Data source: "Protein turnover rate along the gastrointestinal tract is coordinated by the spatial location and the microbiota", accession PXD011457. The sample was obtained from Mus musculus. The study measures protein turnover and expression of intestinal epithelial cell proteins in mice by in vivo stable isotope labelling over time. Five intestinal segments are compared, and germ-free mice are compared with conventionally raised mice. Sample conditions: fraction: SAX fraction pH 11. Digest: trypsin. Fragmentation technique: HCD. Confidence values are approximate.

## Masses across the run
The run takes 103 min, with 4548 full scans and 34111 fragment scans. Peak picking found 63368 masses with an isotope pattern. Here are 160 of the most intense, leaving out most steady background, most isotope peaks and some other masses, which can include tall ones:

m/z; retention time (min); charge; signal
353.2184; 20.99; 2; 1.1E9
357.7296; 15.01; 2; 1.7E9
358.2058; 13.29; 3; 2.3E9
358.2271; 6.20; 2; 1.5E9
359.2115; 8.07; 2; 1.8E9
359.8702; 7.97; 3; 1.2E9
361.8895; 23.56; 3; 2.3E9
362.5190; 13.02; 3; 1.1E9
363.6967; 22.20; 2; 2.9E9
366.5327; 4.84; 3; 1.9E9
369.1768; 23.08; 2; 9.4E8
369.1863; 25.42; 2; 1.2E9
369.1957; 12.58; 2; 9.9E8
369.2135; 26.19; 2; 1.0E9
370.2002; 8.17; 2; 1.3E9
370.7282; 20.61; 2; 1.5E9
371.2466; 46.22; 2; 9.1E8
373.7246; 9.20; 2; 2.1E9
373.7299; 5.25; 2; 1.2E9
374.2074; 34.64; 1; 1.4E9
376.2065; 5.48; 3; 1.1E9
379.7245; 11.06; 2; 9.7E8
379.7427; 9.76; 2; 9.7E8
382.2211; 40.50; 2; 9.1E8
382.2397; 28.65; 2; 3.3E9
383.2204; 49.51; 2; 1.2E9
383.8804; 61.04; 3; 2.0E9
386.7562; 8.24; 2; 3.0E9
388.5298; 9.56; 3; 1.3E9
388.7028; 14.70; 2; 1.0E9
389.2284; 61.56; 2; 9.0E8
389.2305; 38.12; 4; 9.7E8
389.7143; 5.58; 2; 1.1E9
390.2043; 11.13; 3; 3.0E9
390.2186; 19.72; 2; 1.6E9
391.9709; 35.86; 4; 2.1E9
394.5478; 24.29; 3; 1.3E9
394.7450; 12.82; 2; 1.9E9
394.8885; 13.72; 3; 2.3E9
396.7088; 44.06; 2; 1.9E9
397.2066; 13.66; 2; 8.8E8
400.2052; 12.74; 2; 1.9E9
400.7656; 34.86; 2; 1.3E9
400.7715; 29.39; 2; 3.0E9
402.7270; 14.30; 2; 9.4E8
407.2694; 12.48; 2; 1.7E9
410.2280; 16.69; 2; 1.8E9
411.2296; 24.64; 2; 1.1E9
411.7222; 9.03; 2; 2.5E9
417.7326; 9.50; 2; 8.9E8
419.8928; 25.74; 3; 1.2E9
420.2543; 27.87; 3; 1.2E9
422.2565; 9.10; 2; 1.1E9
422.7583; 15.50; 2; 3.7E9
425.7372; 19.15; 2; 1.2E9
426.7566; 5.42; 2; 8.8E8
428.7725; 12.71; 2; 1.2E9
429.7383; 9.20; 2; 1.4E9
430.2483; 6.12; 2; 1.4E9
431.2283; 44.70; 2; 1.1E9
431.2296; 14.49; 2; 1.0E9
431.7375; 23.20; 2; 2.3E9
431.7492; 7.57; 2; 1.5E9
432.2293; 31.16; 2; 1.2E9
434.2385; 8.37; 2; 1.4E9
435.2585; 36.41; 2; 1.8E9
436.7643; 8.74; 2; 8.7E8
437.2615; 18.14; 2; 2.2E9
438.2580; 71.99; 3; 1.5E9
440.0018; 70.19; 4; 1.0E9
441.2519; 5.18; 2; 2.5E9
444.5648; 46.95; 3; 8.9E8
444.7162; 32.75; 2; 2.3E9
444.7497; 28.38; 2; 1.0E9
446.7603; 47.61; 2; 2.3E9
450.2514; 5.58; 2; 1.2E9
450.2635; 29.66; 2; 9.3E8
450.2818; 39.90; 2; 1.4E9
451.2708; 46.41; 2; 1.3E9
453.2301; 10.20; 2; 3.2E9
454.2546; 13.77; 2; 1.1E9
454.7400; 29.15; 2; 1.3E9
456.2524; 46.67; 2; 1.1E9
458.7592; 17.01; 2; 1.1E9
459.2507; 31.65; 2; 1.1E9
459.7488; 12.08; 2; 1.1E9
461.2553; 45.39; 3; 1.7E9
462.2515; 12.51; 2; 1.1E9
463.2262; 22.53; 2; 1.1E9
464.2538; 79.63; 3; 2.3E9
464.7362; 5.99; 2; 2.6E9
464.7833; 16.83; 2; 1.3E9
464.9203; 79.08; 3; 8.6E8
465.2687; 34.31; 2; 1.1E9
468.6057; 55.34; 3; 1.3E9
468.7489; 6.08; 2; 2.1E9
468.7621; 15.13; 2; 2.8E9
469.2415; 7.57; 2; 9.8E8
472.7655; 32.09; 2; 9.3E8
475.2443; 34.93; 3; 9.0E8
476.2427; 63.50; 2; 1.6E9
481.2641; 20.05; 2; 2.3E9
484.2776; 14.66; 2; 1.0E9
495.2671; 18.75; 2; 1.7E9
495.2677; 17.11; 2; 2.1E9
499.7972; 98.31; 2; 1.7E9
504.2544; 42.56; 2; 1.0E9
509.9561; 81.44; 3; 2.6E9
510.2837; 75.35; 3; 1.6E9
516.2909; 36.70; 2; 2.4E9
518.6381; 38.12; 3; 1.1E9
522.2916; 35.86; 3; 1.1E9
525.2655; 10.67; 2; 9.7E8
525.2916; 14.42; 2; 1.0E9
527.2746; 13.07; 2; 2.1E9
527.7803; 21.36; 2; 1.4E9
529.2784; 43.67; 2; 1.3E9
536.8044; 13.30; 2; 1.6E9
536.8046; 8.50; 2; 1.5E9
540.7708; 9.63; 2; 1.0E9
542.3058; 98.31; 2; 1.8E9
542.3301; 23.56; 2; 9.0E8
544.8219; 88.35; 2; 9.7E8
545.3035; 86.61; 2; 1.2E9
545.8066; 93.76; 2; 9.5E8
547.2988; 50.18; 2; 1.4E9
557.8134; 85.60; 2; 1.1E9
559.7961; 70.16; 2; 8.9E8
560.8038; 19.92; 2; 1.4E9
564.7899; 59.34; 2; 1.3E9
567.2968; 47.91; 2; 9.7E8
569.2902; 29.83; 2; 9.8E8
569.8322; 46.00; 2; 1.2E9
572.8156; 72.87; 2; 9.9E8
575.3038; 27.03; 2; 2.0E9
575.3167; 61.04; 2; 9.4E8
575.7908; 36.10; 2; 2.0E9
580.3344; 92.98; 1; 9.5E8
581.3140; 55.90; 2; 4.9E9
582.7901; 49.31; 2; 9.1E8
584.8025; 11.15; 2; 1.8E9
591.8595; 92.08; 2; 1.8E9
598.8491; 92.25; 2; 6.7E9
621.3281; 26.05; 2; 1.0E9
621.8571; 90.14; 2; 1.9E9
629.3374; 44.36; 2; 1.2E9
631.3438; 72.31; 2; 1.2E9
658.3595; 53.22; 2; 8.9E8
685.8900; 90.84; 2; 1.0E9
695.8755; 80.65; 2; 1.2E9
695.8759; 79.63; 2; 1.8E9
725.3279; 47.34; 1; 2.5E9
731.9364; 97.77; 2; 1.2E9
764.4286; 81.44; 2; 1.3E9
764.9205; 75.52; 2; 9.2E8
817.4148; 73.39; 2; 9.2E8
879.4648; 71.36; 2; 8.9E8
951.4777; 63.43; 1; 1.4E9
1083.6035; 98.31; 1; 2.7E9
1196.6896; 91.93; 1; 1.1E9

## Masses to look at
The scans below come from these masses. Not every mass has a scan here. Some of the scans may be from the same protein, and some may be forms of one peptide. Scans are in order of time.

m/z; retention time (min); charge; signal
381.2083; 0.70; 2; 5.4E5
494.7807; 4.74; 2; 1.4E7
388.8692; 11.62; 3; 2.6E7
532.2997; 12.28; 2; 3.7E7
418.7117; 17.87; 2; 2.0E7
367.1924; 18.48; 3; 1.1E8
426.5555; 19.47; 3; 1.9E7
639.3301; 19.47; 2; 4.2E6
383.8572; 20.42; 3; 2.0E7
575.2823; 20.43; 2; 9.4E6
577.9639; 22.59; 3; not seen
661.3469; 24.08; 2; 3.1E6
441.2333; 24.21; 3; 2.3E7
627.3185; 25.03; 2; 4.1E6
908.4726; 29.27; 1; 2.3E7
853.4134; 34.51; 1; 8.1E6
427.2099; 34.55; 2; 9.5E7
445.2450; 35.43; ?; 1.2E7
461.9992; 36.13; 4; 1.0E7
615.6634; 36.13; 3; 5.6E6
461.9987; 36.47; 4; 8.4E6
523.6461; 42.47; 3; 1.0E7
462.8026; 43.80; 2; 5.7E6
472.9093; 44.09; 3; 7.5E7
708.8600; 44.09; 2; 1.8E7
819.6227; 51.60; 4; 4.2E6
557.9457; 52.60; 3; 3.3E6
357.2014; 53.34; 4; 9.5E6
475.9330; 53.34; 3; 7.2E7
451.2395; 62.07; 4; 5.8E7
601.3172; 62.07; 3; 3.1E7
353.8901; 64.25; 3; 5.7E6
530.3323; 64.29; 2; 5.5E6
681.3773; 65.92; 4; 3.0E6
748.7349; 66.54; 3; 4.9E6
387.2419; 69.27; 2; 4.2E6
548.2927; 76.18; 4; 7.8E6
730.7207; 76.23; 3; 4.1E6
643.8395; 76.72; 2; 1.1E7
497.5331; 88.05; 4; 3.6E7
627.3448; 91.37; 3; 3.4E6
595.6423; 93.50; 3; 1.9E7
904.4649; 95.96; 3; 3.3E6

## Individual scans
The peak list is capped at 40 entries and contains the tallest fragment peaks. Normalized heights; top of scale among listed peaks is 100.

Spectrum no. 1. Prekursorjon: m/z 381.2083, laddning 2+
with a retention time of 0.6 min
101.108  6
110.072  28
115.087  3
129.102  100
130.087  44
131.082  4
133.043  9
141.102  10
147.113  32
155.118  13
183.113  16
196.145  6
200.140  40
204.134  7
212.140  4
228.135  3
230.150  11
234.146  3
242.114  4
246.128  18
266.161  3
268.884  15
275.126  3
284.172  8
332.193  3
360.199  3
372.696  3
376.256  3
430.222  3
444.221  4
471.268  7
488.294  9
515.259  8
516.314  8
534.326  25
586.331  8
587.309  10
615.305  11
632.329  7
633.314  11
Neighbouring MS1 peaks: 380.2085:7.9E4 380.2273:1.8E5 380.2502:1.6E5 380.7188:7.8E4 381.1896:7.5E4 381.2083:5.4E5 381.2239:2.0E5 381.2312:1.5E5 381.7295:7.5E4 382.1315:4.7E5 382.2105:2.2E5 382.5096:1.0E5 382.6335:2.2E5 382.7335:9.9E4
Fragment assignments: 101.11: K immonium; 129.10: y1-18; 130.09: y1-17; 133.04: a1; 147.11: y1; 204.13: y2; 246.13: a2; 332.19: y4; 372.70: precursor-17^2+; 430.22: b3; 471.27: y5-17; 488.29: y5; 587.31: a6; 615.31: b6
Peptide: C[Carbamidomethyl]IRAGGK, probability 0.98
Protein: Alanine--tRNA ligase, cytoplasmic (Aars1, Q8BGQ7)

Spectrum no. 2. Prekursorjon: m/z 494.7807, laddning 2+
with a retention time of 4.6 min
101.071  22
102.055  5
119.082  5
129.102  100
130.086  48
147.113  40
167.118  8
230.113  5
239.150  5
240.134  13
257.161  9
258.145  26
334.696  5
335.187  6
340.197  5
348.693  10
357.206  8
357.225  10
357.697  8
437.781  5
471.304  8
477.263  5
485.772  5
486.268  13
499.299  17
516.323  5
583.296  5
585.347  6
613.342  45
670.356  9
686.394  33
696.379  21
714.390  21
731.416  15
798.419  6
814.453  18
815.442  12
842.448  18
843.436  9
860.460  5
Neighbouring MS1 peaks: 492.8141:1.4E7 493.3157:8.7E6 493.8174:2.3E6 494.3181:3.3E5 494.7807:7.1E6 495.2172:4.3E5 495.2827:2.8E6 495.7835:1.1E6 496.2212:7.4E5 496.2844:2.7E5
Fragment assignments: 101.07: Q immonium; 129.10: y1-18; 130.09: y1-17; 147.11: y1; 230.11: int(TQ); 257.16: y2-18; 258.15: y2-17; 340.20: b3-17; 348.69: b7-18^2+; 357.23: b3; 357.70: b7^2+; 471.30: a5; 485.77: precursor-18^2+; 486.27: precursor-17^2+; 499.30: b5; 585.35: a6; 613.34: b6; 686.39: a7; 696.38: b7-18; 714.39: b7; 814.45: a8; 842.45: b8
Peptide: LSRAANTQK, probability 0.99
Protein: Alanine--tRNA ligase, cytoplasmic (Aars1, Q8BGQ7)

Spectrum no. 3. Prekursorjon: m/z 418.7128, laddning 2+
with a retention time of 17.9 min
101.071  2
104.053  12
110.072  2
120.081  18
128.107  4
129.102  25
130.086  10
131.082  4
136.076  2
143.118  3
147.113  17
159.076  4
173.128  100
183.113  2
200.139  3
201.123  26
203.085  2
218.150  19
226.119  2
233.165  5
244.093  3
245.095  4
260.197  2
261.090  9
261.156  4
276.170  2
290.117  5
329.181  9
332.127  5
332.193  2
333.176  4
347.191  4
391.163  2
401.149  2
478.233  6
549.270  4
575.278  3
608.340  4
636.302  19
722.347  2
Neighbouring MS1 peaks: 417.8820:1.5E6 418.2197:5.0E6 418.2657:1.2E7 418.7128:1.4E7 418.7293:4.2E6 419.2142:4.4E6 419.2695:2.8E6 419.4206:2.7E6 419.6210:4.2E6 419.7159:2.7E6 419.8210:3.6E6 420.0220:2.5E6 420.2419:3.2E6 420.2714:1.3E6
Fragment assignments: 104.05: M immonium; 129.10: y1-18; 130.09: y1-17; 131.08: int(SA-28); 147.11: y1; 159.08: int(SA); 173.13: a2; 183.11: b2-18; 200.14: y2-18; 201.12: b2; 203.09: int(AM); 218.15: y2; 261.09: int(ME); 290.12: int(SAM); 329.18: y3-18; 332.13: int(AME); 347.19: y3; 478.23: y4; 549.27: y5; 636.30: y6
Peptide: SLSAMEAK, probability 0.99
Protein: Alanine--tRNA ligase, cytoplasmic (Aars1, Q8BGQ7)

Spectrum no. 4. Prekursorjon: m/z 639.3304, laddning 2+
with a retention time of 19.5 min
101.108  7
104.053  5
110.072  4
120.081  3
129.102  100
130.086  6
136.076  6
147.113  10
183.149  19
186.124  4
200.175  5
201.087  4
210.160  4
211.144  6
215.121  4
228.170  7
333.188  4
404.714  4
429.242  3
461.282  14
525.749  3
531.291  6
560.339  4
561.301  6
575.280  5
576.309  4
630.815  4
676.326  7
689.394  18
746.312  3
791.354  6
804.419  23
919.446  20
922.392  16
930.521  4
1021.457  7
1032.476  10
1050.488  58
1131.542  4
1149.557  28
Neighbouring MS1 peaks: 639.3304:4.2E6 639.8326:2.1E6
Fragment assignments: 101.11: a1; 104.05: M immonium; 129.10: y1-18; 130.09: y1-17; 147.11: y1; 200.18: a2; 210.16: b2-18; 211.14: b2-17; 228.17: b2; 461.28: y4; 525.75: y9^2+; 575.28: y10^2+; 576.31: y5; 630.82: precursor-17^2+; 689.39: y6; 804.42: y7; 919.45: y8; 1032.48: y9-18; 1050.49: y9; 1131.54: b10; 1149.56: y10
Peptide: KVMDDLDRASK, probability 0.99
Protein: Alanine--tRNA ligase, cytoplasmic (Aars1, Q8BGQ7)

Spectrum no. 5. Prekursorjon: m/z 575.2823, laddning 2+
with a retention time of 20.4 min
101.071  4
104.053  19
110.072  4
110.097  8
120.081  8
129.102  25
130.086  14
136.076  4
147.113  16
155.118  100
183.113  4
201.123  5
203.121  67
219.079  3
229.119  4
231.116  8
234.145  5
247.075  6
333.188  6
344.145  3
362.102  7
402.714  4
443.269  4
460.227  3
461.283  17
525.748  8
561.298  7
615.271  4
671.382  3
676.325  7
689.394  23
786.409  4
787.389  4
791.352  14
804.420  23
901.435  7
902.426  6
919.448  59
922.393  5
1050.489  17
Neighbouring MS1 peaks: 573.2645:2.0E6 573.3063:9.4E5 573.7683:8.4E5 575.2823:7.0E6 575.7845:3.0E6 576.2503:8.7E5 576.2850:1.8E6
Compared with scan 4, the neutral mass is about 128.10 Da lighter. The peaks in common include scan 4's y1, y4, y6, y7, y8, y9 and y9^2+.
Fragment assignments: 104.05: M immonium; 129.10: y1-18; 130.09: y1-17; 147.11: y1; 201.12: int(DL-28); 203.12: a2; 219.08: int(MD-28); 229.12: int(DL); 231.12: b2; 234.15: y2; 247.08: int(MD); 344.15: int(DDL); 362.10: int(MDD); 402.71: y7^2+; 443.27: y4-18; 460.23: y8^2+; 461.28: y4; 525.75: y9^2+; 671.38: y6-18; 689.39: y6; 786.41: y7-18; 787.39: y7-17; 804.42: y7; 901.44: y8-18; 902.43: y8-17; 919.45: y8; 1050.49: y9
Peptide: VMDDLDRASK, probability 0.99
Protein: Alanine--tRNA ligase, cytoplasmic (Aars1, Q8BGQ7)

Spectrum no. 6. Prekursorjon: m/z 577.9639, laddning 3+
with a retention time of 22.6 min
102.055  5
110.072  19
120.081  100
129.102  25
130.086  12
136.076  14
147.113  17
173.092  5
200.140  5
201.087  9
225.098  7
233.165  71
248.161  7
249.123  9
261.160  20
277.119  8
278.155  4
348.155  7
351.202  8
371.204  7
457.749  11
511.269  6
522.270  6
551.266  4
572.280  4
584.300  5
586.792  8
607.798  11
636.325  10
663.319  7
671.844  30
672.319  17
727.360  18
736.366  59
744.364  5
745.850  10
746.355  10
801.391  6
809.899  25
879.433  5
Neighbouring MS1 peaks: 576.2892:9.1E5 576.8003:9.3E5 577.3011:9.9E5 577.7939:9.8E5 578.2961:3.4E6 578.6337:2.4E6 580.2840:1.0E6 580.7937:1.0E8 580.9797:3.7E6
Fragment assignments: 102.06: E immonium; 110.07: H immonium; 120.08: F immonium; 129.10: y1-18; 130.09: y1-17; 147.11: y1; 173.09: int(EA-28); 201.09: int(EA); 225.10: int(HS); 233.17: a2; 249.12: int(FE-28); 261.16: b2; 277.12: int(FE); 348.16: int(FEA); 371.20: y3; 457.75: y8^2+; 522.27: y9^2+; 551.27: b10-17^2+; 586.79: y10^2+; 636.33: y11^2+; 671.84: y12^2+; 727.36: y13-18^2+; 736.37: y13^2+; 801.39: y14-17^2+; 809.90: y14^2+
Peptide: LFEAVEEGRSSRHSK, probability 0.99
Protein: U4/U6 small nuclear ribonucleoprotein Prp3 (Prpf3, Q922U1)

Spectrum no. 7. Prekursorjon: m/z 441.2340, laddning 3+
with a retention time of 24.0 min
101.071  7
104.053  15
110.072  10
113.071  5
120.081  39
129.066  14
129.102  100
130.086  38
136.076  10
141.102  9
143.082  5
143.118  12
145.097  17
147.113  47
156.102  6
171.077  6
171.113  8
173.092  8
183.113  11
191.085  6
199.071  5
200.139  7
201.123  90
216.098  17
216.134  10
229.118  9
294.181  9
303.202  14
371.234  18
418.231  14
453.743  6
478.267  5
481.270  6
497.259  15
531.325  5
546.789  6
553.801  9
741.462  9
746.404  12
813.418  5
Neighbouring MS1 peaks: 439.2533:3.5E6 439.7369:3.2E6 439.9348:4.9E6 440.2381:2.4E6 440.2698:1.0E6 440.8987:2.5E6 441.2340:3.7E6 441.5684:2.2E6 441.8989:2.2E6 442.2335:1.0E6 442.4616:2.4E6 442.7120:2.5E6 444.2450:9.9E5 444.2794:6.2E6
Fragment assignments: 101.07: Q immonium; 120.08: F immonium; 129.10: y1-18; 130.09: y1-17; 147.11: y1; 199.07: b2-17; 216.10: b2; 294.18: y2; 453.74: y8^2+; 478.27: y4; 497.26: y9^2+; 553.80: y10^2+
Peptide: TNLSGRQSPSFK, probability 0.99
Protein: Serine/threonine-protein phosphatase 4 regulatory subunit 3A (Ppp4r3a, Q6P2K6)

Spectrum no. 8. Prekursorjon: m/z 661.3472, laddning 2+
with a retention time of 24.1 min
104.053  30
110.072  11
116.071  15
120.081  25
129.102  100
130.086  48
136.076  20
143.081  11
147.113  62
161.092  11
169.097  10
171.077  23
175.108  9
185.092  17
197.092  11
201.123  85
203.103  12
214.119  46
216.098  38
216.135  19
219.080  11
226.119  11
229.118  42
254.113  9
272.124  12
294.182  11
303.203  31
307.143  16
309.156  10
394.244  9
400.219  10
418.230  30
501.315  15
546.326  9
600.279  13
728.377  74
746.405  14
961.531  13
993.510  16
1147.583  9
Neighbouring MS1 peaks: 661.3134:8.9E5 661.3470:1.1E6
The same neutral mass as scan 7, in a different charge state and at about the same time. The peaks in common include scan 7's b2, y1 and y2.
Fragment assignments: 120.08: F immonium; 129.10: y1-18; 130.09: y1-17; 147.11: y1; 216.10: b2; 254.11: int(SPS-18); 272.12: int(SPS); 294.18: y2; 993.51: y9
Peptide: TNLSGRQSPSFK, probability 0.90
Protein: Serine/threonine-protein phosphatase 4 regulatory subunit 3A (Ppp4r3a, Q6P2K6)

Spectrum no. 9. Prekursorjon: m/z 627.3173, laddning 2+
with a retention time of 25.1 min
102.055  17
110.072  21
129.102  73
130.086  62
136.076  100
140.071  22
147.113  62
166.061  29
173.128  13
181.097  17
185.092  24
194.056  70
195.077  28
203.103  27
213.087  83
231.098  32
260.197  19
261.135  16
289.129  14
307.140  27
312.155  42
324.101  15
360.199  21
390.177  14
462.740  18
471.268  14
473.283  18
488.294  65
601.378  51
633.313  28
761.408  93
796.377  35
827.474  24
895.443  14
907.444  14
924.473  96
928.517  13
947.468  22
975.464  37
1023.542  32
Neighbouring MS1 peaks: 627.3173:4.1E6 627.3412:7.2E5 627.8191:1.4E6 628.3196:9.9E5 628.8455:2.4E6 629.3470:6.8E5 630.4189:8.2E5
Fragment assignments: 102.06: a1; 129.10: y1-18; 130.09: y1-17; 136.08: Y immonium; 147.11: y1; 203.10: a2; 213.09: b2-18; 231.10: b2; 312.16: b3-18; 324.10: int(YC[Carbamidomethyl]); 462.74: y7^2+; 471.27: y4-17; 488.29: y4; 601.38: y5; 761.41: y6; 907.44: y7-17; 924.47: y7; 1023.54: y8
Peptide: ETVYC[Carbamidomethyl]IGQRK, probability 0.99
Protein: SH2/SH3 adapter protein Nck1 (Nck1, Q99M51)

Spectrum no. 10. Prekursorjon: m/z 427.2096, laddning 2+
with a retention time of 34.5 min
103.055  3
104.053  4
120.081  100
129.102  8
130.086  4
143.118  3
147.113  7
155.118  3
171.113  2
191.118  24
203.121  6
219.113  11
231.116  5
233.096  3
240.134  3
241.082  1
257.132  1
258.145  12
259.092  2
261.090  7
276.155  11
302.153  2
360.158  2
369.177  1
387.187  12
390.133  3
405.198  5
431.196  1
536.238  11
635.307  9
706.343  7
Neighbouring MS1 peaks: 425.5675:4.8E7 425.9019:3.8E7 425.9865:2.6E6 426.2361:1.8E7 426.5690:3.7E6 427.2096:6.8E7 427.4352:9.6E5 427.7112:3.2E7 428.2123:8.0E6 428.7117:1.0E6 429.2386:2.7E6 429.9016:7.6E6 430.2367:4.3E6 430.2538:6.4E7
Fragment assignments: 104.05: M immonium; 120.08: F immonium; 129.10: y1-18; 130.09: y1-17; 143.12: int(AV-28); 147.11: y1; 171.11: int(AV); 191.12: a2; 203.12: int(VM-28); 219.11: b2; 231.12: int(VM); 233.10: int(ME-28); 241.08: int(EE-18); 258.15: y2-18; 259.09: int(EE); 261.09: int(ME); 276.16: y2; 302.15: int(AVM); 360.16: int(VME); 387.19: y3-18; 390.13: int(MEE); 405.20: y3; 431.20: int(AVME); 536.24: y4; 635.31: y5; 706.34: y6
Peptide: FAVMEEK, probability 0.99
Protein: Cytochrome P450 4V2 (Cyp4v2, Q9DBW0)

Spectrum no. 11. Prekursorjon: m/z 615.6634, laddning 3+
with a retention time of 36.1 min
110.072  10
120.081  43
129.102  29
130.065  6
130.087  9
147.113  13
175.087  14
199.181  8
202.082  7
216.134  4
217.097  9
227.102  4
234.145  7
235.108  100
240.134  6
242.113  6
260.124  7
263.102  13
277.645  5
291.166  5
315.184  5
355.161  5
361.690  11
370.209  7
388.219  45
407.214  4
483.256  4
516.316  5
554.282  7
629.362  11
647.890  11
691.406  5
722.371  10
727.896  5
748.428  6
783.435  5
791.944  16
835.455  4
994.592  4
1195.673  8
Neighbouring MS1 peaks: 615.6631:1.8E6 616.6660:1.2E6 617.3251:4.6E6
Fragment assignments: 110.07: H immonium; 120.08: F immonium; 129.10: y1-18; 130.09: y1-17; 147.11: y1; 202.08: int(SN); 216.13: y2-18; 234.15: y2; 235.11: a2; 242.11: int(PGS); 263.10: b2; 291.17: y3; 370.21: y4-18; 388.22: y4; 516.32: y5; 647.89: y11^2+; 691.41: y12^2+; 748.43: y13^2+; 783.44: y14-17^2+; 791.94: y14^2+
Peptide: DFSNSPLHRFKKPGSK, probability 0.99
Protein: Polypyrimidine tract-binding protein 3 (Ptbp3, Q8BHD7)

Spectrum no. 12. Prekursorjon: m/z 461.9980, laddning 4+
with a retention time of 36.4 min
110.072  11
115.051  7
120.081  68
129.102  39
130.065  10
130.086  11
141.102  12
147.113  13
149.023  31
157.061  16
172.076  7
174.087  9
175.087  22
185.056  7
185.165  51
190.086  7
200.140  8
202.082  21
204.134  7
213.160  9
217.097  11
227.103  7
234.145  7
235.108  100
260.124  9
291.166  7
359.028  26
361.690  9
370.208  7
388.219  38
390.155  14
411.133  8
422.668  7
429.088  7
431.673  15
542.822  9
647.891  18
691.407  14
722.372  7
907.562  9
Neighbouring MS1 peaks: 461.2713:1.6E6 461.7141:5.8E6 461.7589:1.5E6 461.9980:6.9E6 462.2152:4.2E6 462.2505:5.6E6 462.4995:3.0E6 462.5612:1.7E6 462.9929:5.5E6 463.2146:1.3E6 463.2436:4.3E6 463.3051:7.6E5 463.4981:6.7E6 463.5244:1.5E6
Same neutral mass as scan 11, in a different charge state and at about the same time. The peaks in common include scan 11's y1, y2, y3, y4, y11^2+ and y12^2+.
Fragment assignments: 110.07: H immonium; 120.08: F immonium; 129.10: y1-18; 130.09: y1-17; 147.11: y1; 174.09: int(SN-28); 202.08: int(SN); 234.15: y2; 235.11: a2; 291.17: y3; 370.21: y4-18; 388.22: y4; 542.82: y9^2+; 647.89: y11^2+; 691.41: y12^2+
Peptide: DFSNSPLHRFKKPGSK, probability 0.90
Protein: Polypyrimidine tract-binding protein 3 (Ptbp3, Q8BHD7)

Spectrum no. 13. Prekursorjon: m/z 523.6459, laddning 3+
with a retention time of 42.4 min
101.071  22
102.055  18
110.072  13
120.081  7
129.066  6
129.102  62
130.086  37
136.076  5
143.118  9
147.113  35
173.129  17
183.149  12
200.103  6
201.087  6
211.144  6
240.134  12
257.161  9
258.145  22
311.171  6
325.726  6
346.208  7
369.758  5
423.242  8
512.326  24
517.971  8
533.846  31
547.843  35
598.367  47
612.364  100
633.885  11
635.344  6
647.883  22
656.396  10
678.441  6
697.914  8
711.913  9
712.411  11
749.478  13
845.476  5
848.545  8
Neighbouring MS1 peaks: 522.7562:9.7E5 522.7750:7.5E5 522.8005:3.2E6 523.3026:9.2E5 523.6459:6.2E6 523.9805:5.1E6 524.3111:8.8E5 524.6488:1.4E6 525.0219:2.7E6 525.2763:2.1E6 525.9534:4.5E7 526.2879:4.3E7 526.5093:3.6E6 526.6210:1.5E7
Fragment assignments: 101.07: Q immonium; 102.06: E immonium; 129.07: int(GA); 129.10: y1-18; 130.09: y1-17; 143.12: a2; 147.11: y1; 200.10: int(AQ); 201.09: int(AE); 257.16: y2-18; 258.15: y2-17; 346.21: y3; 512.33: b10^2+; 517.97: precursor-17^3+; 547.84: b11^2+; 612.36: b12^2+; 647.88: b13^2+; 678.44: b6-17; 711.91: b14^2+; 712.41: b14^2+ 13C; 749.48: b7-17; 848.55: b8-17
Peptide: GIRRIVAVTGAEAQK, probability 0.90
Protein: Alanine--tRNA ligase, cytoplasmic (Aars1, Q8BGQ7)

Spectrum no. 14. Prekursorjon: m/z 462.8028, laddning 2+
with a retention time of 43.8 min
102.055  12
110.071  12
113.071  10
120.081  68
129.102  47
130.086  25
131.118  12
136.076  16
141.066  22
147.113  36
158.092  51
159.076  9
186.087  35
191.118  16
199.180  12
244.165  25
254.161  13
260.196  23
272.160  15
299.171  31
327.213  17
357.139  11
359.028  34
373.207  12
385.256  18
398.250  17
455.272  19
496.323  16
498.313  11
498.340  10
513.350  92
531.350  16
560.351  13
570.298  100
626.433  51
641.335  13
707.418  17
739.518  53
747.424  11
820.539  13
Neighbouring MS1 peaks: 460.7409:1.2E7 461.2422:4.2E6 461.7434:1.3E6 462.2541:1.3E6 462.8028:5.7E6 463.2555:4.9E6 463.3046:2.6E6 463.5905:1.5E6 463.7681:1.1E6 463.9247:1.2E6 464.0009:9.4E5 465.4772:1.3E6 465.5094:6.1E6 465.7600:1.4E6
Fragment assignments: 129.10: y1-18; 130.09: y1-17; 147.11: y1; 158.09: a2; 186.09: b2; 260.20: y2; 299.17: b3; 496.32: y4-17; 513.35: y4; 626.43: y5; 739.52: y6
Peptide: NALIPRIK, probability 0.99
Protein: SCY1-like protein 2 (Scyl2, Q8CFE4)

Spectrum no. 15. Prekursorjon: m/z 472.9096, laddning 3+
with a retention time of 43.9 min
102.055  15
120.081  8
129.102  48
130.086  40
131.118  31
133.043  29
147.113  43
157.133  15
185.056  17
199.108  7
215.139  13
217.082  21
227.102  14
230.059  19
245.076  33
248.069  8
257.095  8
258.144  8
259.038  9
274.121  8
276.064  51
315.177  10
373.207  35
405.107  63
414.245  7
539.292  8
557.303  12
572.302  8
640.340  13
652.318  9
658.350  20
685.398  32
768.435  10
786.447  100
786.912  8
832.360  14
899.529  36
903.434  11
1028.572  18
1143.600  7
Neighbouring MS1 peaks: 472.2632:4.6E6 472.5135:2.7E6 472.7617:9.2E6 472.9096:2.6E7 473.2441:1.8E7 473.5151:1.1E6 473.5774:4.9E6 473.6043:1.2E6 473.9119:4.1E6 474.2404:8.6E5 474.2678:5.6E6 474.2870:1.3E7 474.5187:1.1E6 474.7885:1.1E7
Fragment assignments: 102.06: E immonium; 129.10: y1-18; 130.09: y1-17; 133.04: C(cam) immonium; 147.11: y1; 199.11: int(PE-28); 215.14: int(IT); 217.08: int(DE-28); 227.10: int(PE); 245.08: int(DE); 248.07: int(C[Carbamidomethyl]D-28); 258.14: y2-18; 274.12: b2; 276.06: int(C[Carbamidomethyl]D); 315.18: int(TGR); 373.21: y3; 405.11: int(C[Carbamidomethyl]DE); 414.25: int(TGRV); 572.30: y10^2+; 652.32: y11^2+; 685.40: y6; 768.44: y7-18; 786.45: y7; 899.53: y8; 1028.57: y9; 1143.60: y10
Peptide: IC[Carbamidomethyl]DEITGRVPEK, probability 0.99
Protein: Glycerol-3-phosphate dehydrogenase 1-like protein (Gpd1l, Q3ULJ0)

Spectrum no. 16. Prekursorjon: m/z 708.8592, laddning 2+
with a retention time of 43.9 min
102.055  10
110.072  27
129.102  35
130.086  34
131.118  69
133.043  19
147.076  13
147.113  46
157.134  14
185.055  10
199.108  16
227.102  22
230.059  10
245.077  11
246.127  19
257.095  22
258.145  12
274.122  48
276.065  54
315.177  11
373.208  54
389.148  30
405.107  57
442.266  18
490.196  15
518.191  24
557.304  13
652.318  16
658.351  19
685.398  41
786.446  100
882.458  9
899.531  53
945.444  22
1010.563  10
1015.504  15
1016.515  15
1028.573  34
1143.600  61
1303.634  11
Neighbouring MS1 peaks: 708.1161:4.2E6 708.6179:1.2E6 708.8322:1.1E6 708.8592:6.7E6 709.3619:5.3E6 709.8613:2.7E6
Same neutral mass as scan 15, in a different charge state and at about the same time. Recurring here: that scan's y1, y3, y6, y7, y8, y9, y10 and y11^2+.
Fragment assignments: 102.06: E immonium; 129.10: y1-18; 130.09: y1-17; 133.04: C(cam) immonium; 147.11: y1; 199.11: int(PE-28); 227.10: int(PE); 245.08: int(DE); 246.13: a2; 258.15: y2-18; 274.12: b2; 276.07: int(C[Carbamidomethyl]D); 315.18: int(TGR); 373.21: y3; 389.15: b3; 405.11: int(C[Carbamidomethyl]DE); 490.20: a4; 518.19: b4; 652.32: y11^2+; 685.40: y6; 786.45: y7; 899.53: y8; 945.44: b8; 1010.56: y9-18; 1028.57: y9; 1143.60: y10; 1303.63: y11
Peptide: IC[Carbamidomethyl]DEITGRVPEK, probability 0.99
Protein: Glycerol-3-phosphate dehydrogenase 1-like protein (Gpd1l, Q3ULJ0)

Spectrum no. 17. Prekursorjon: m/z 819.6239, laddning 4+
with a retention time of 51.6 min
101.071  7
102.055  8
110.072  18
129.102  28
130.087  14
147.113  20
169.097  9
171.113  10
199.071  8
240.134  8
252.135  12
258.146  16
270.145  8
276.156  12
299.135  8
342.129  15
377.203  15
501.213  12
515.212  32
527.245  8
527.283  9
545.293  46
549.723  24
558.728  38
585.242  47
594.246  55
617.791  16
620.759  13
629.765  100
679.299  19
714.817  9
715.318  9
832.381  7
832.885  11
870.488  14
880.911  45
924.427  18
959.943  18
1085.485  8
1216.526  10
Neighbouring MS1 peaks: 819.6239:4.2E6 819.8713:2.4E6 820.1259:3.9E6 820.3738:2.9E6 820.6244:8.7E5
Fragment assignments: 101.07: Q immonium; 102.06: a1; 110.07: H immonium; 129.10: y1-18; 130.09: y1-17; 147.11: y1; 169.10: int(PA); 171.11: int(AV); 199.07: b2-18; 252.14: int(PAT-18); 258.15: y2-18; 270.15: int(PAT); 276.16: y2; 299.14: int(SPGG); 377.20: y3; 515.21: b9^2+; 527.25: int(PGGSID); 527.28: y5-18; 545.29: y5; 549.72: b10-18^2+; 558.73: b10^2+; 585.24: b11-18^2+; 594.25: b11^2+; 617.79: y11^2+; 620.76: b12-18^2+; 629.77: b12^2+; 679.30: b13^2+; 714.82: b14^2+; 715.32: b14^2+ 13C; 832.38: y16^2+; 832.89: y16^2+ 13C; 880.91: y17^2+; 924.43: y18^2+; 959.94: y19^2+
Peptide: [Acetyl]-SSSHSRC[Carbamidomethyl]GQSAAVASPGGSIDSRDAEMPATEK, probability 0.90
Protein: Filamin-A (Flna, Q8BTM8)

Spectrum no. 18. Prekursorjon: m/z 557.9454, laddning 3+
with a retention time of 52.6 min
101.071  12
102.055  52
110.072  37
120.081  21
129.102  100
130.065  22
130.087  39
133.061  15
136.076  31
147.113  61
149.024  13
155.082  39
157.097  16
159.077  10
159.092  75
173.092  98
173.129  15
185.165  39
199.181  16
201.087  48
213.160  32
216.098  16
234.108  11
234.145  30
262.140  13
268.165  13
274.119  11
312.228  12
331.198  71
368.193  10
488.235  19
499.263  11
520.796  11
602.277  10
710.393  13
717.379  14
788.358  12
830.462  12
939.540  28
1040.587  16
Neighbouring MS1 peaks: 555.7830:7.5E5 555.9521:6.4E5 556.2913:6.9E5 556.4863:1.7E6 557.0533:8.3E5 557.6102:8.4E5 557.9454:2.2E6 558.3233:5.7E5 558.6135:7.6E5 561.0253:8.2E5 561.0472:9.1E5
Fragment assignments: 102.06: E immonium; 129.10: y1-18; 130.09: y1-17; 147.11: y1; 155.08: int(GP); 157.10: y3-18^2+; 159.08: int(TG); 159.09: W immonium; 173.09: a2; 201.09: b2; 234.15: y2; 268.17: int(GPI); 331.20: y3; 520.80: y11^2+; 939.54: y10; 1040.59: y11
Peptide: AEEDWTGAGRGPIPSK isolated at M+1, probability 0.90
Protein: Cytochrome P450 4V2 (Cyp4v2, Q9DBW0)

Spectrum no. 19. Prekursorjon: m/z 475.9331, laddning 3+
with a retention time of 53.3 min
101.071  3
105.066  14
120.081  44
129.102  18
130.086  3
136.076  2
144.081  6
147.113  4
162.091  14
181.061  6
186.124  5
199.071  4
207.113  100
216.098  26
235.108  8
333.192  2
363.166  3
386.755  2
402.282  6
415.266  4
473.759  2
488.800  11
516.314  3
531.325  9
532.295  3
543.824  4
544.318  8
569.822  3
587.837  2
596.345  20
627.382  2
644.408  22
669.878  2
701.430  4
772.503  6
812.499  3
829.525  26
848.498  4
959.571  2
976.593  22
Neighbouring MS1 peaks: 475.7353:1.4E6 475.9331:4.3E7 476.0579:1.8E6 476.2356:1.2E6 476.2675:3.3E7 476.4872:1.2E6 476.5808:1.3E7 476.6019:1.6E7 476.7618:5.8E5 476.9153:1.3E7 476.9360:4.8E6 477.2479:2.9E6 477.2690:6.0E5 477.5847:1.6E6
Fragment assignments: 101.07: Q immonium; 120.08: F immonium; 129.10: y1-18; 130.09: y1-17; 147.11: y1; 186.12: int(GK); 207.11: a2; 216.10: int(SQ); 235.11: b2; 333.19: int(FGK); 363.17: int(FSQ); 386.76: y6^2+; 402.28: y3; 415.27: y7^2+; 488.80: y8^2+; 531.33: y4; 543.82: y9-18^2+; 544.32: y9-17^2+; 587.84: y10-17^2+; 596.35: y10^2+; 627.38: y5-17; 644.41: y5; 669.88: y11^2+; 772.50: y6; 812.50: y7-17; 829.53: y7; 959.57: y8-17; 976.59: y8
Peptide: SFSQFGKLERVK, probability 0.99
Protein: Heterogeneous nuclear ribonucleoprotein Q (Syncrip, Q7TMK9)

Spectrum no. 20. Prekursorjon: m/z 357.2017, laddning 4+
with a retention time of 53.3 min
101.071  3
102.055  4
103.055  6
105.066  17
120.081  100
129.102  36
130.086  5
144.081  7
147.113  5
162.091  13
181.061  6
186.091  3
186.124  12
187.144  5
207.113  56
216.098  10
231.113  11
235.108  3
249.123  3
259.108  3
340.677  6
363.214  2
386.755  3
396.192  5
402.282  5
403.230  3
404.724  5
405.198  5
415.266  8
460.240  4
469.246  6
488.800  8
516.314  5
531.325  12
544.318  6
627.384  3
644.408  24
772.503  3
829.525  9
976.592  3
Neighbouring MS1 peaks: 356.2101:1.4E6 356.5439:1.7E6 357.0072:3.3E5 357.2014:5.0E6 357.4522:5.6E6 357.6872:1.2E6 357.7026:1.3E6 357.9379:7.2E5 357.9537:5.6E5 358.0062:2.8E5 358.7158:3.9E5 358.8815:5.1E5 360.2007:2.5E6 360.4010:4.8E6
The same neutral mass as scan 19, in a different charge state and at about the same time. Shared peaks include scan 19's y4, y5, y6, y6^2+, y7, y7^2+, y8 and y8^2+.
Fragment assignments: 101.07: Q immonium; 102.06: E immonium; 120.08: F immonium; 129.10: y1-18; 130.09: y1-17; 147.11: y1; 186.12: int(GK); 207.11: a2; 216.10: int(SQ); 235.11: b2; 386.76: y6^2+; 402.28: y3; 415.27: y7^2+; 488.80: y8^2+; 531.33: y4; 544.32: y9-17^2+; 627.38: y5-17; 644.41: y5; 772.50: y6; 829.53: y7; 976.59: y8
Peptide: SFSQFGKLERVK, probability 0.99
Protein: Heterogeneous nuclear ribonucleoprotein Q (Syncrip, Q7TMK9)

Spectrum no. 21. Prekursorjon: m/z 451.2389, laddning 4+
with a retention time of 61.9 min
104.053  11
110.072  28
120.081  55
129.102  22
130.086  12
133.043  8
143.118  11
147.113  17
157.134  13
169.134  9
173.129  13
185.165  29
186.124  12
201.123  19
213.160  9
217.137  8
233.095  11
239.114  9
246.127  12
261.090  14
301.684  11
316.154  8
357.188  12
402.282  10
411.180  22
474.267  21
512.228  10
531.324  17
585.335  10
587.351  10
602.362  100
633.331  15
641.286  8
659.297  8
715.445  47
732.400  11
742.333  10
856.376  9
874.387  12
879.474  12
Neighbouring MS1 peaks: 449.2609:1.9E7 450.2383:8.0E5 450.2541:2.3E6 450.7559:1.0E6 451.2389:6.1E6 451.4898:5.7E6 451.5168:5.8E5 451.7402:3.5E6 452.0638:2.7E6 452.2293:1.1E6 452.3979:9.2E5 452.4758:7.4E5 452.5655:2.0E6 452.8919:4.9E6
Fragment assignments: 110.07: H immonium; 120.08: F immonium; 129.10: y1-18; 130.09: y1-17; 133.04: a1; 147.11: y1; 185.17: int(VI-28); 213.16: int(VI); 239.11: int(HT); 246.13: a2; 301.68: y5^2+; 357.19: int(AER); 402.28: y3; 411.18: b3; 512.23: b4; 531.32: y4; 585.34: y5-17; 602.36: y5; 641.29: b5-18; 659.30: b5; 715.45: y6; 742.33: b6-18; 856.38: b7-18; 874.39: b7
Peptide: C[Carbamidomethyl]LHTFTNNVIAERVK, probability 0.99
Protein: Cytochrome P450 4V2 (Cyp4v2, Q9DBW0)

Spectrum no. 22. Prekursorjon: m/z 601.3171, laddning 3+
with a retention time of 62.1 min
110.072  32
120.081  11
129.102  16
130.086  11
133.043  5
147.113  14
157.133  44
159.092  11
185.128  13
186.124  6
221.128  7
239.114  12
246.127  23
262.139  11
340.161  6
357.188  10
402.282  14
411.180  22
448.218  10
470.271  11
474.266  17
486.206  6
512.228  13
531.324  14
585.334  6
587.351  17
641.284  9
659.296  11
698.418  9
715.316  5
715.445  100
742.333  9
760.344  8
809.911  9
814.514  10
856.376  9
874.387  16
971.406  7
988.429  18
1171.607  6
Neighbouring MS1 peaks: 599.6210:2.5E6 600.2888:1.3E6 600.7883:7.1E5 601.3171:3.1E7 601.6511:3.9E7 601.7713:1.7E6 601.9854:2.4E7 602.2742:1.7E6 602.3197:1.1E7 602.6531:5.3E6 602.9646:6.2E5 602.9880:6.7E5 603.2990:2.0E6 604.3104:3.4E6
Same neutral mass as scan 21, in a different charge state and at about the same time. The peaks in common include that scan's b3, b4, b5, b7, y1, y3, y4 and y6.
Fragment assignments: 110.07: H immonium; 120.08: F immonium; 129.10: y1-18; 130.09: y1-17; 133.04: a1; 147.11: y1; 157.13: int(IA-28); 185.13: int(IA); 239.11: int(HT); 246.13: a2; 357.19: int(AER); 402.28: y3; 411.18: b3; 470.27: int(IAER); 486.21: b8-17^2+; 512.23: b4; 531.32: y4; 585.33: y5-17; 641.28: b5-18; 659.30: b5; 698.42: y6-17; 715.45: y6; 742.33: b6-18; 760.34: b6; 814.51: y7; 856.38: b7-18; 874.39: b7; 971.41: b8-17; 988.43: b8
Peptide: C[Carbamidomethyl]LHTFTNNVIAERVK, probability 0.99
Protein: Cytochrome P450 4V2 (Cyp4v2, Q9DBW0)

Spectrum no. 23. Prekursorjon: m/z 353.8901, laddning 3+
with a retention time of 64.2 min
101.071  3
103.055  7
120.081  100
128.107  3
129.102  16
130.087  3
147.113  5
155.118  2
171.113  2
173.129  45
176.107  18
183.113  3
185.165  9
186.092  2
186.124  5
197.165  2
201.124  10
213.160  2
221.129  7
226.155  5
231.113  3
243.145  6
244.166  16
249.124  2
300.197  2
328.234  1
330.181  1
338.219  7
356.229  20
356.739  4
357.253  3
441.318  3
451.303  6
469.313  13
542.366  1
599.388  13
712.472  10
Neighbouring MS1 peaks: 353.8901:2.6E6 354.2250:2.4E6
Fragment assignments: 120.08: F immonium; 129.10: y1-18; 130.09: y1-17; 147.11: y1; 171.11: int(LG); 173.13: int(TV-28); 183.11: int(TV-18); 185.17: int(VL-28); 186.12: int(GK); 201.12: int(TV); 213.16: int(VL); 221.13: a2; 226.16: y2-18; 231.11: b2-18; 243.15: int(GGK); 244.17: y2; 249.12: b2; 300.20: y6^2+; 330.18: b3-18; 356.23: int(LGGK); 356.74: y7^2+; 357.25: y3; 542.37: y5; 599.39: y6; 712.47: y7
Peptide: FTVLGGKLPK, probability 0.99
Protein: ATP-dependent zinc metalloprotease YME1L1 (Yme1l1, O88967)

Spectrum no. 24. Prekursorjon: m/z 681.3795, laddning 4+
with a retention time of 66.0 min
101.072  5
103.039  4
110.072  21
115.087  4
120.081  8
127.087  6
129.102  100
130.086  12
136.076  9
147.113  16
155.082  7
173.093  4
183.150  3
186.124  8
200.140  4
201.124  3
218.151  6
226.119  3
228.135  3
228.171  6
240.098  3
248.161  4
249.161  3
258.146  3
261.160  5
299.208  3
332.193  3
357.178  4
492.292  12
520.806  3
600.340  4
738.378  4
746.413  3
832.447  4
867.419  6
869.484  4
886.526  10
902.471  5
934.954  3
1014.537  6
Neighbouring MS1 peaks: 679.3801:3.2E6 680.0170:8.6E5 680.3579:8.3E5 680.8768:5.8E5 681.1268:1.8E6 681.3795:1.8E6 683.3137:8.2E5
Fragment assignments: 110.07: H immonium; 120.08: F immonium; 129.10: y1-18; 130.09: y1-17; 147.11: y1; 200.14: y2-18; 201.12: y2-17; 218.15: y2; 228.17: b2; 258.15: y5-17^2+; 299.21: b3; 332.19: y3; 1014.54: y9
Peptide: VKAEGPGLNRTGVELGKPTHFTVNAK isolated at M+2, probability 0.90
Protein: Filamin-A (Flna, Q8BTM8)

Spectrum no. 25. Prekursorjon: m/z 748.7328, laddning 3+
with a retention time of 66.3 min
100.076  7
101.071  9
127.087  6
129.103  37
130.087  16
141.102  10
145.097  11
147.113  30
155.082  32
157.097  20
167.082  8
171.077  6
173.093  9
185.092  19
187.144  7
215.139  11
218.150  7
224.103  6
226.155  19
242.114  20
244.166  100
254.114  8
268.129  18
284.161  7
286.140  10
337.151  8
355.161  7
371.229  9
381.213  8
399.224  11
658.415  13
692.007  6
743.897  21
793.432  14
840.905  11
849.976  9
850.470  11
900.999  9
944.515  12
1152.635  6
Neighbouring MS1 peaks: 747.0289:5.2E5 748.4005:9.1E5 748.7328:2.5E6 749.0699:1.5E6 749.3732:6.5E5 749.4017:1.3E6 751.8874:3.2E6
Fragment assignments: no ion series assigned
Peptide: no confident match

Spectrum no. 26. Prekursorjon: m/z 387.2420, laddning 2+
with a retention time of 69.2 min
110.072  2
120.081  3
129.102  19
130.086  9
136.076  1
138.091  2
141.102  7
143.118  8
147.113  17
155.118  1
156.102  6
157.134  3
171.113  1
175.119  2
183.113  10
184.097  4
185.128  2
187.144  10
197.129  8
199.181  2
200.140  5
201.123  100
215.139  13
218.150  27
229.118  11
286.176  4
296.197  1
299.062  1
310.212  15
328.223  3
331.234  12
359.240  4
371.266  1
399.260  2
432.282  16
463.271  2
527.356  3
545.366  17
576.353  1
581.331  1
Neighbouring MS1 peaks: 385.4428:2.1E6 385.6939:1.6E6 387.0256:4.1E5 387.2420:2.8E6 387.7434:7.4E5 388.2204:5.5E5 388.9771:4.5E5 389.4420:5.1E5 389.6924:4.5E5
Fragment assignments: 129.10: y1-18; 130.09: y1-17; 147.11: y1; 157.13: int(LA-28); 185.13: int(LA); 187.14: int(LT-28); 197.13: int(LT-18); 200.14: y2-18; 201.12: a2; 215.14: int(LT); 218.15: y2; 229.12: b2; 286.18: int(TLA); 310.21: int(LLT-18); 328.22: int(LLT); 331.23: y3; 399.26: int(LTLA); 432.28: y4; 527.36: y5-18; 545.37: y5
Peptide: DLLTLAK, probability 0.98
Protein: Cytospin-A (Specc1l, Q2KN98)

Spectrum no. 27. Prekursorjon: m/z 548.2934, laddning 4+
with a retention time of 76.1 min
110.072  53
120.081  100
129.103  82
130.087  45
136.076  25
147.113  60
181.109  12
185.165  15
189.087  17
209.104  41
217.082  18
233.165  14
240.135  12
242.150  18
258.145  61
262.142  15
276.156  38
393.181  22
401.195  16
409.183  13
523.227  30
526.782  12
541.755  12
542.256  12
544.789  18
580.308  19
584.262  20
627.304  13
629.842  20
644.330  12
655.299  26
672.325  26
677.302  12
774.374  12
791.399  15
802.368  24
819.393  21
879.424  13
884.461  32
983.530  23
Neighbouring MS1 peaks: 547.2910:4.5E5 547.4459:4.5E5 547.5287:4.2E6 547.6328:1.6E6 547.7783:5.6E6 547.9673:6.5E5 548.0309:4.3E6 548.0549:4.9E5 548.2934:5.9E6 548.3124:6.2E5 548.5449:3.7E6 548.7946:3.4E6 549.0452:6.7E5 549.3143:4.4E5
Fragment assignments: 120.08: F immonium; 129.10: y1-18; 130.09: y1-17; 147.11: y1; 258.15: y2-18; 276.16: y2; 401.20: b7-18^2+; 580.31: y11^2+; 584.26: b5-17; 629.84: y12^2+; 644.33: a6; 655.30: b6-17; 672.33: b6; 791.40: a7; 802.37: b7-17; 819.39: b7
Peptide: QMRQGAFLVNTARGGLVDEK, probability 0.90
Protein: C-terminal-binding protein 1 (Ctbp1, O88712)
Likely also present: HAAENPGKYNILGTNTIMDK, charge 4, m/z 547.53; its peaks: 209.10: b2; 262.14: y2; 393.18: y3; 409.18: b4; 523.23: b5; 677.30: b7; 879.42: y8

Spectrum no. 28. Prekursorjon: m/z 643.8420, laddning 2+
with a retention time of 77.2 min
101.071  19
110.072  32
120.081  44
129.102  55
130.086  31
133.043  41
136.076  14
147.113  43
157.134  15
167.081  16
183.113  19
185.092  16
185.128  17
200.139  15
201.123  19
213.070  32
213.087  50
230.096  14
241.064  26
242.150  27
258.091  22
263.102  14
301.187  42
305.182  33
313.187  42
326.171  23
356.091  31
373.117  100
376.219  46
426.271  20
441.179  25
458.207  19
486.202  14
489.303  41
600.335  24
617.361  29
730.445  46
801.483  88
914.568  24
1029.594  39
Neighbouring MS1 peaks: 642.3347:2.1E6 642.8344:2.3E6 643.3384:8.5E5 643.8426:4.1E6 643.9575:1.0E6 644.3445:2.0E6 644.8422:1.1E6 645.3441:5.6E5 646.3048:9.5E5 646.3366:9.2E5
Fragment assignments: 101.07: Q immonium; 129.10: y1-18; 130.09: y1-17; 133.04: a1; 147.11: y1; 157.13: int(IA-28); 185.09: int(PD-28); 185.13: int(IA); 213.09: int(PD); 230.10: a2; 242.15: int(IQ); 258.09: b2; 305.18: y3; 313.19: int(AIQ); 326.17: int(PDI); 373.12: b3; 376.22: y4; 426.27: int(IAIQ); 458.21: a4; 486.20: b4; 489.30: y5; 600.34: y6-17; 617.36: y6; 730.45: y7; 801.48: y8; 914.57: y9; 1029.59: y10
Peptide: C[Carbamidomethyl]PDIAIQLAGTK, probability 0.99
Protein: Glutathione synthetase (Gss, P51855)

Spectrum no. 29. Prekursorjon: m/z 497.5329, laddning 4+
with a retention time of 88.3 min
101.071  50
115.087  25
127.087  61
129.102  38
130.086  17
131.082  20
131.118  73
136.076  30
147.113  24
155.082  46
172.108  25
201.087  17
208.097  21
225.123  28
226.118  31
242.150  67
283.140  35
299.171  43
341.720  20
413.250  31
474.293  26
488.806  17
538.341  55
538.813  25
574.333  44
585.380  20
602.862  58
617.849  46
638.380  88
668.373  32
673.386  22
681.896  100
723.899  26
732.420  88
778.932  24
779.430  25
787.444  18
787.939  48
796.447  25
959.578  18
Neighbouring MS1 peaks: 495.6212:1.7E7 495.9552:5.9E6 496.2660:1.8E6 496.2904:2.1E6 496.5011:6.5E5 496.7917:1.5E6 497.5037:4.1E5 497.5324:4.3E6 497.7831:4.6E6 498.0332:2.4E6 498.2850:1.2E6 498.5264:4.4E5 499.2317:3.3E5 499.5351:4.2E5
Fragment assignments: 101.07: Q immonium; 127.09: int(GP-28); 129.10: y1-18; 130.09: y1-17; 136.08: Y immonium; 147.11: y1; 155.08: int(GP); 201.09: int(AE); 225.12: b2-17; 226.12: int(PQ); 242.15: b2; 283.14: int(QGP); 299.17: b3; 488.81: y7^2+; 538.34: y8^2+; 602.86: y9^2+; 638.38: y10^2+; 673.39: y11-17^2+; 681.90: y11^2+; 732.42: y12^2+; 778.93: b14^2+; 779.43: b14^2+ 13C; 787.44: y13-18^2+; 787.94: y13-17^2+; 796.45: y13^2+; 959.58: y7-17
Peptide: LQGPQTSAEVYRILRQK, probability 0.99
Protein: Glycerol-3-phosphate dehydrogenase 1-like protein (Gpd1l, Q3ULJ0)

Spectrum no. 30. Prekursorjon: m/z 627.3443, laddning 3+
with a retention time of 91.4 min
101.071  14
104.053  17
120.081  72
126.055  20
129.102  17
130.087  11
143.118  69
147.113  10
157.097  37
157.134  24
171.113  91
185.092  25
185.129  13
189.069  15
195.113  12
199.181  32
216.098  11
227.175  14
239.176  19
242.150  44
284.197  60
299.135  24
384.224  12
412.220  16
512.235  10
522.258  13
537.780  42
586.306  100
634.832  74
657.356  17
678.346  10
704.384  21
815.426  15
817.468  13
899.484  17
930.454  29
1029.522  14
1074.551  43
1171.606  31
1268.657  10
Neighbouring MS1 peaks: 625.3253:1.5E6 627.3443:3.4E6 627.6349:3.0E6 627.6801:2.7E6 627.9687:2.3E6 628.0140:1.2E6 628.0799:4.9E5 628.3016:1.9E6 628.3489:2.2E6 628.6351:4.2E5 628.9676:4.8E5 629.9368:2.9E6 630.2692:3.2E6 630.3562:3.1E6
Fragment assignments: 101.07: Q immonium; 129.10: y1-18; 130.09: y1-17; 143.12: a2; 147.11: y1; 157.10: int(SP-28); 171.11: b2; 185.09: int(SP); 195.11: int(PP); 199.18: int(LL-28); 216.10: int(QS); 227.18: int(LL); 242.15: int(LQ); 284.20: b3; 537.78: y8^2+; 586.31: y9^2+; 634.83: y10^2+; 678.35: y11^2+; 704.38: y5; 817.47: y6; 1074.55: y8; 1171.61: y9; 1268.66: y10
Peptide: AVLLQSPPPC[Carbamidomethyl]ISQWRK, probability 0.99
Protein: UMP-CMP kinase 2, mitochondrial (Cmpk2, Q3U5Q7)

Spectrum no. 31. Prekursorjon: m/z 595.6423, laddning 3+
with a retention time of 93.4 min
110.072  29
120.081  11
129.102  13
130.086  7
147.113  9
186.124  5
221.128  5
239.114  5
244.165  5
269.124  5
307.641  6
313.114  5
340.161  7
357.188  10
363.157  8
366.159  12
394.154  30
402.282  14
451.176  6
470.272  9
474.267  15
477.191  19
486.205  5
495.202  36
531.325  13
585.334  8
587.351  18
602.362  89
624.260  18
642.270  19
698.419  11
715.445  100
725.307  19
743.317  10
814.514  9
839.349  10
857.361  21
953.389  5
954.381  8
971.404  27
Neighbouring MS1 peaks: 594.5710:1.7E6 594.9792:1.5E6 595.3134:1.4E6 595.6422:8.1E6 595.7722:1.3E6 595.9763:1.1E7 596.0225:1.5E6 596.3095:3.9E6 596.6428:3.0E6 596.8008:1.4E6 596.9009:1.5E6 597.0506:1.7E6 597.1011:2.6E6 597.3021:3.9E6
Relative to scan 21, this peptide measures about 17.02 Da lighter. Recurring here: scan 21's y1, y3, y4, y5 and y6. Shifted by that mass: that scan's b3 to 394.15, b4 to 495.20, b5 to 642.27, b7 to 857.36.
Fragment assignments: 110.07: H immonium; 120.08: F immonium; 129.10: y1-18; 130.09: y1-17; 147.11: y1; 239.11: int(HT); 357.19: int(AER); 363.16: b6-18^2+; 366.16: a3; 394.15: b3; 402.28: y3; 470.27: int(IAER); 477.19: b4-18; 486.21: b8^2+; 495.20: b4; 531.33: y4; 585.33: y5-17; 602.36: y5; 624.26: b5-18; 642.27: b5; 698.42: y6-17; 715.45: y6; 725.31: b6-18; 743.32: b6; 814.51: y7; 839.35: b7-18; 857.36: b7; 953.39: b8-18; 954.38: b8-17; 971.40: b8
Peptide: C[Pyro-carbamidomethyl]LHTFTNNVIAERVK, probability 0.70
Protein: Cytochrome P450 4V2 (Cyp4v2, Q9DBW0), if the peptide is right

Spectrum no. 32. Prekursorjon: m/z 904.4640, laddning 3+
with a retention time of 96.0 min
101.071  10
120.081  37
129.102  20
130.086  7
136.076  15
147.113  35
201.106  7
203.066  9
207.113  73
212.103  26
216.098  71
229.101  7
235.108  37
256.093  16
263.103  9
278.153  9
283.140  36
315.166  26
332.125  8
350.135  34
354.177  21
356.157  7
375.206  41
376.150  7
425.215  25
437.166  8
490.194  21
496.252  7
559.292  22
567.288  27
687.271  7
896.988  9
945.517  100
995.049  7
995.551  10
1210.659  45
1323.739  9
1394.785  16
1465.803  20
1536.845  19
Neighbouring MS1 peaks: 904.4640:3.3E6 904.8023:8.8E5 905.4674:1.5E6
Fragment assignments: 101.07: Q immonium; 120.08: F immonium; 129.10: y1-18; 130.09: y1-17; 147.11: y1; 201.11: int(PM-28); 203.07: int(DS); 207.11: a2; 212.10: int(PN); 216.10: int(SQ); 229.10: int(PM); 235.11: b2; 263.10: int(FD); 278.15: y2; 283.14: int(PNA); 315.17: int(SQV); 332.13: b3-18; 350.14: b3; 354.18: int(PNAA); 375.21: y3; 425.22: int(PNAAA); 437.17: b4; 490.19: b5-18; 496.25: int(PNAAAA); 559.29: y5; 896.99: y18^2+; 945.52: y19^2+; 995.05: y20^2+; 995.55: y20^2+ 13C; 1210.66: y11; 1323.74: y12; 1394.79: y13; 1465.80: y14; 1536.85: y15
Peptide: SFDSASQVPNAAAAAIPRTPLSPSPMK, probability 0.99
Protein: Cytospin-A (Specc1l, Q2KN98)

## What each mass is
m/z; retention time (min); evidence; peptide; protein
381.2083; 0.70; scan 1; C[Carbamidomethyl]IRAGGK; Aars1
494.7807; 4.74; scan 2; LSRAANTQK; Aars1
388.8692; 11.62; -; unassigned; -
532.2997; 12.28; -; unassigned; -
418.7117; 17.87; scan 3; SLSAMEAK; Aars1
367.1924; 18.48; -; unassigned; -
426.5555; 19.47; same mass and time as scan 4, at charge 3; KVMDDLDRASK; Aars1
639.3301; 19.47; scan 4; KVMDDLDRASK; Aars1
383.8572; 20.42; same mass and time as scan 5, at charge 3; VMDDLDRASK; Aars1
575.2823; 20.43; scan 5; VMDDLDRASK; Aars1
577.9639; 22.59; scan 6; LFEAVEEGRSSRHSK; Prpf3
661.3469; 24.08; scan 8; TNLSGRQSPSFK; Ppp4r3a
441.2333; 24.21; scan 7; TNLSGRQSPSFK; Ppp4r3a
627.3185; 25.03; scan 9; ETVYC[Carbamidomethyl]IGQRK; Nck1
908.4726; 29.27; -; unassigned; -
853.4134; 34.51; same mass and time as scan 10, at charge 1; FAVMEEK; Cyp4v2
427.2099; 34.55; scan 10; FAVMEEK; Cyp4v2
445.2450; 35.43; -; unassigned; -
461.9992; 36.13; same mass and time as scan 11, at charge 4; DFSNSPLHRFKKPGSK; Ptbp3
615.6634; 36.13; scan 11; DFSNSPLHRFKKPGSK; Ptbp3
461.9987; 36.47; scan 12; DFSNSPLHRFKKPGSK; Ptbp3
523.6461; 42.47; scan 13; GIRRIVAVTGAEAQK; Aars1
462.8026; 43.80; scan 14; NALIPRIK; Scyl2
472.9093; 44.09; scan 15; IC[Carbamidomethyl]DEITGRVPEK; Gpd1l
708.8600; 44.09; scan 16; IC[Carbamidomethyl]DEITGRVPEK; Gpd1l
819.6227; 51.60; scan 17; [Acetyl]-SSSHSRC[Carbamidomethyl]GQSAAVASPGGSIDSRDAEMPATEK; Flna
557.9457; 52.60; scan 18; AEEDWTGAGRGPIPSK isolated at M+1; Cyp4v2
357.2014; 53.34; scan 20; SFSQFGKLERVK; Syncrip
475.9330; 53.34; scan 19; SFSQFGKLERVK; Syncrip
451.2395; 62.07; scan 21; C[Carbamidomethyl]LHTFTNNVIAERVK; Cyp4v2
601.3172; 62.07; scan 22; C[Carbamidomethyl]LHTFTNNVIAERVK; Cyp4v2
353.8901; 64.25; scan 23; FTVLGGKLPK; Yme1l1
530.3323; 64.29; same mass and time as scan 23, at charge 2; FTVLGGKLPK; Yme1l1
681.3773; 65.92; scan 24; VKAEGPGLNRTGVELGKPTHFTVNAK isolated at M+2; Flna
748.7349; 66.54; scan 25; unassigned; -
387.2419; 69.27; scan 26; DLLTLAK; Specc1l
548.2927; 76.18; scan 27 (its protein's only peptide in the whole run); QMRQGAFLVNTARGGLVDEK; Ctbp1 (rests on one peptide)
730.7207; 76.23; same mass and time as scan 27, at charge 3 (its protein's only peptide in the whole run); QMRQGAFLVNTARGGLVDEK; Ctbp1 (rests on one peptide)
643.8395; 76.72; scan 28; C[Carbamidomethyl]PDIAIQLAGTK; Gss
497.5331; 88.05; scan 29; LQGPQTSAEVYRILRQK; Gpd1l
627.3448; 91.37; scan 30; AVLLQSPPPC[Carbamidomethyl]ISQWRK; Cmpk2
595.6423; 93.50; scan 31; C[Pyro-carbamidomethyl]LHTFTNNVIAERVK (uncertain); Cyp4v2, if the peptide is right
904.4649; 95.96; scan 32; SFDSASQVPNAAAAAIPRTPLSPSPMK; Specc1l

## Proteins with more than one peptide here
- Scans 1, 2, 3, 4, 5 and 13: 6 peptides of Alanine--tRNA ligase, cytoplasmic (Aars1, Q8BGQ7). These scans cover residues 66-81, 748-762, 773-780 and 824-834 of its 968 residues.
- Scans 10, 18, 21 and 22: 3 peptides of Cytochrome P450 4V2 (Cyp4v2, Q9DBW0). These scans cover residues 260-274, 278-293 and 472-478 of its 525 residues. Scan 31 may belong here too.
- Scans 15, 16 and 29: 2 peptides of Glycerol-3-phosphate dehydrogenase 1-like protein (Gpd1l, Q3ULJ0). These scans cover residues 103-114 and 299-315 of its 351 residues.
- Scans 17 and 24: 2 peptides of Filamin-A (Flna, Q8BTM8). These scans cover residues 2-33 and 875-900 of its 2647 residues.
- Scans 26 and 32: 2 peptides of Cytospin-A (Specc1l, Q2KN98). These scans cover residues 187-193 and 848-874 of its 1118 residues.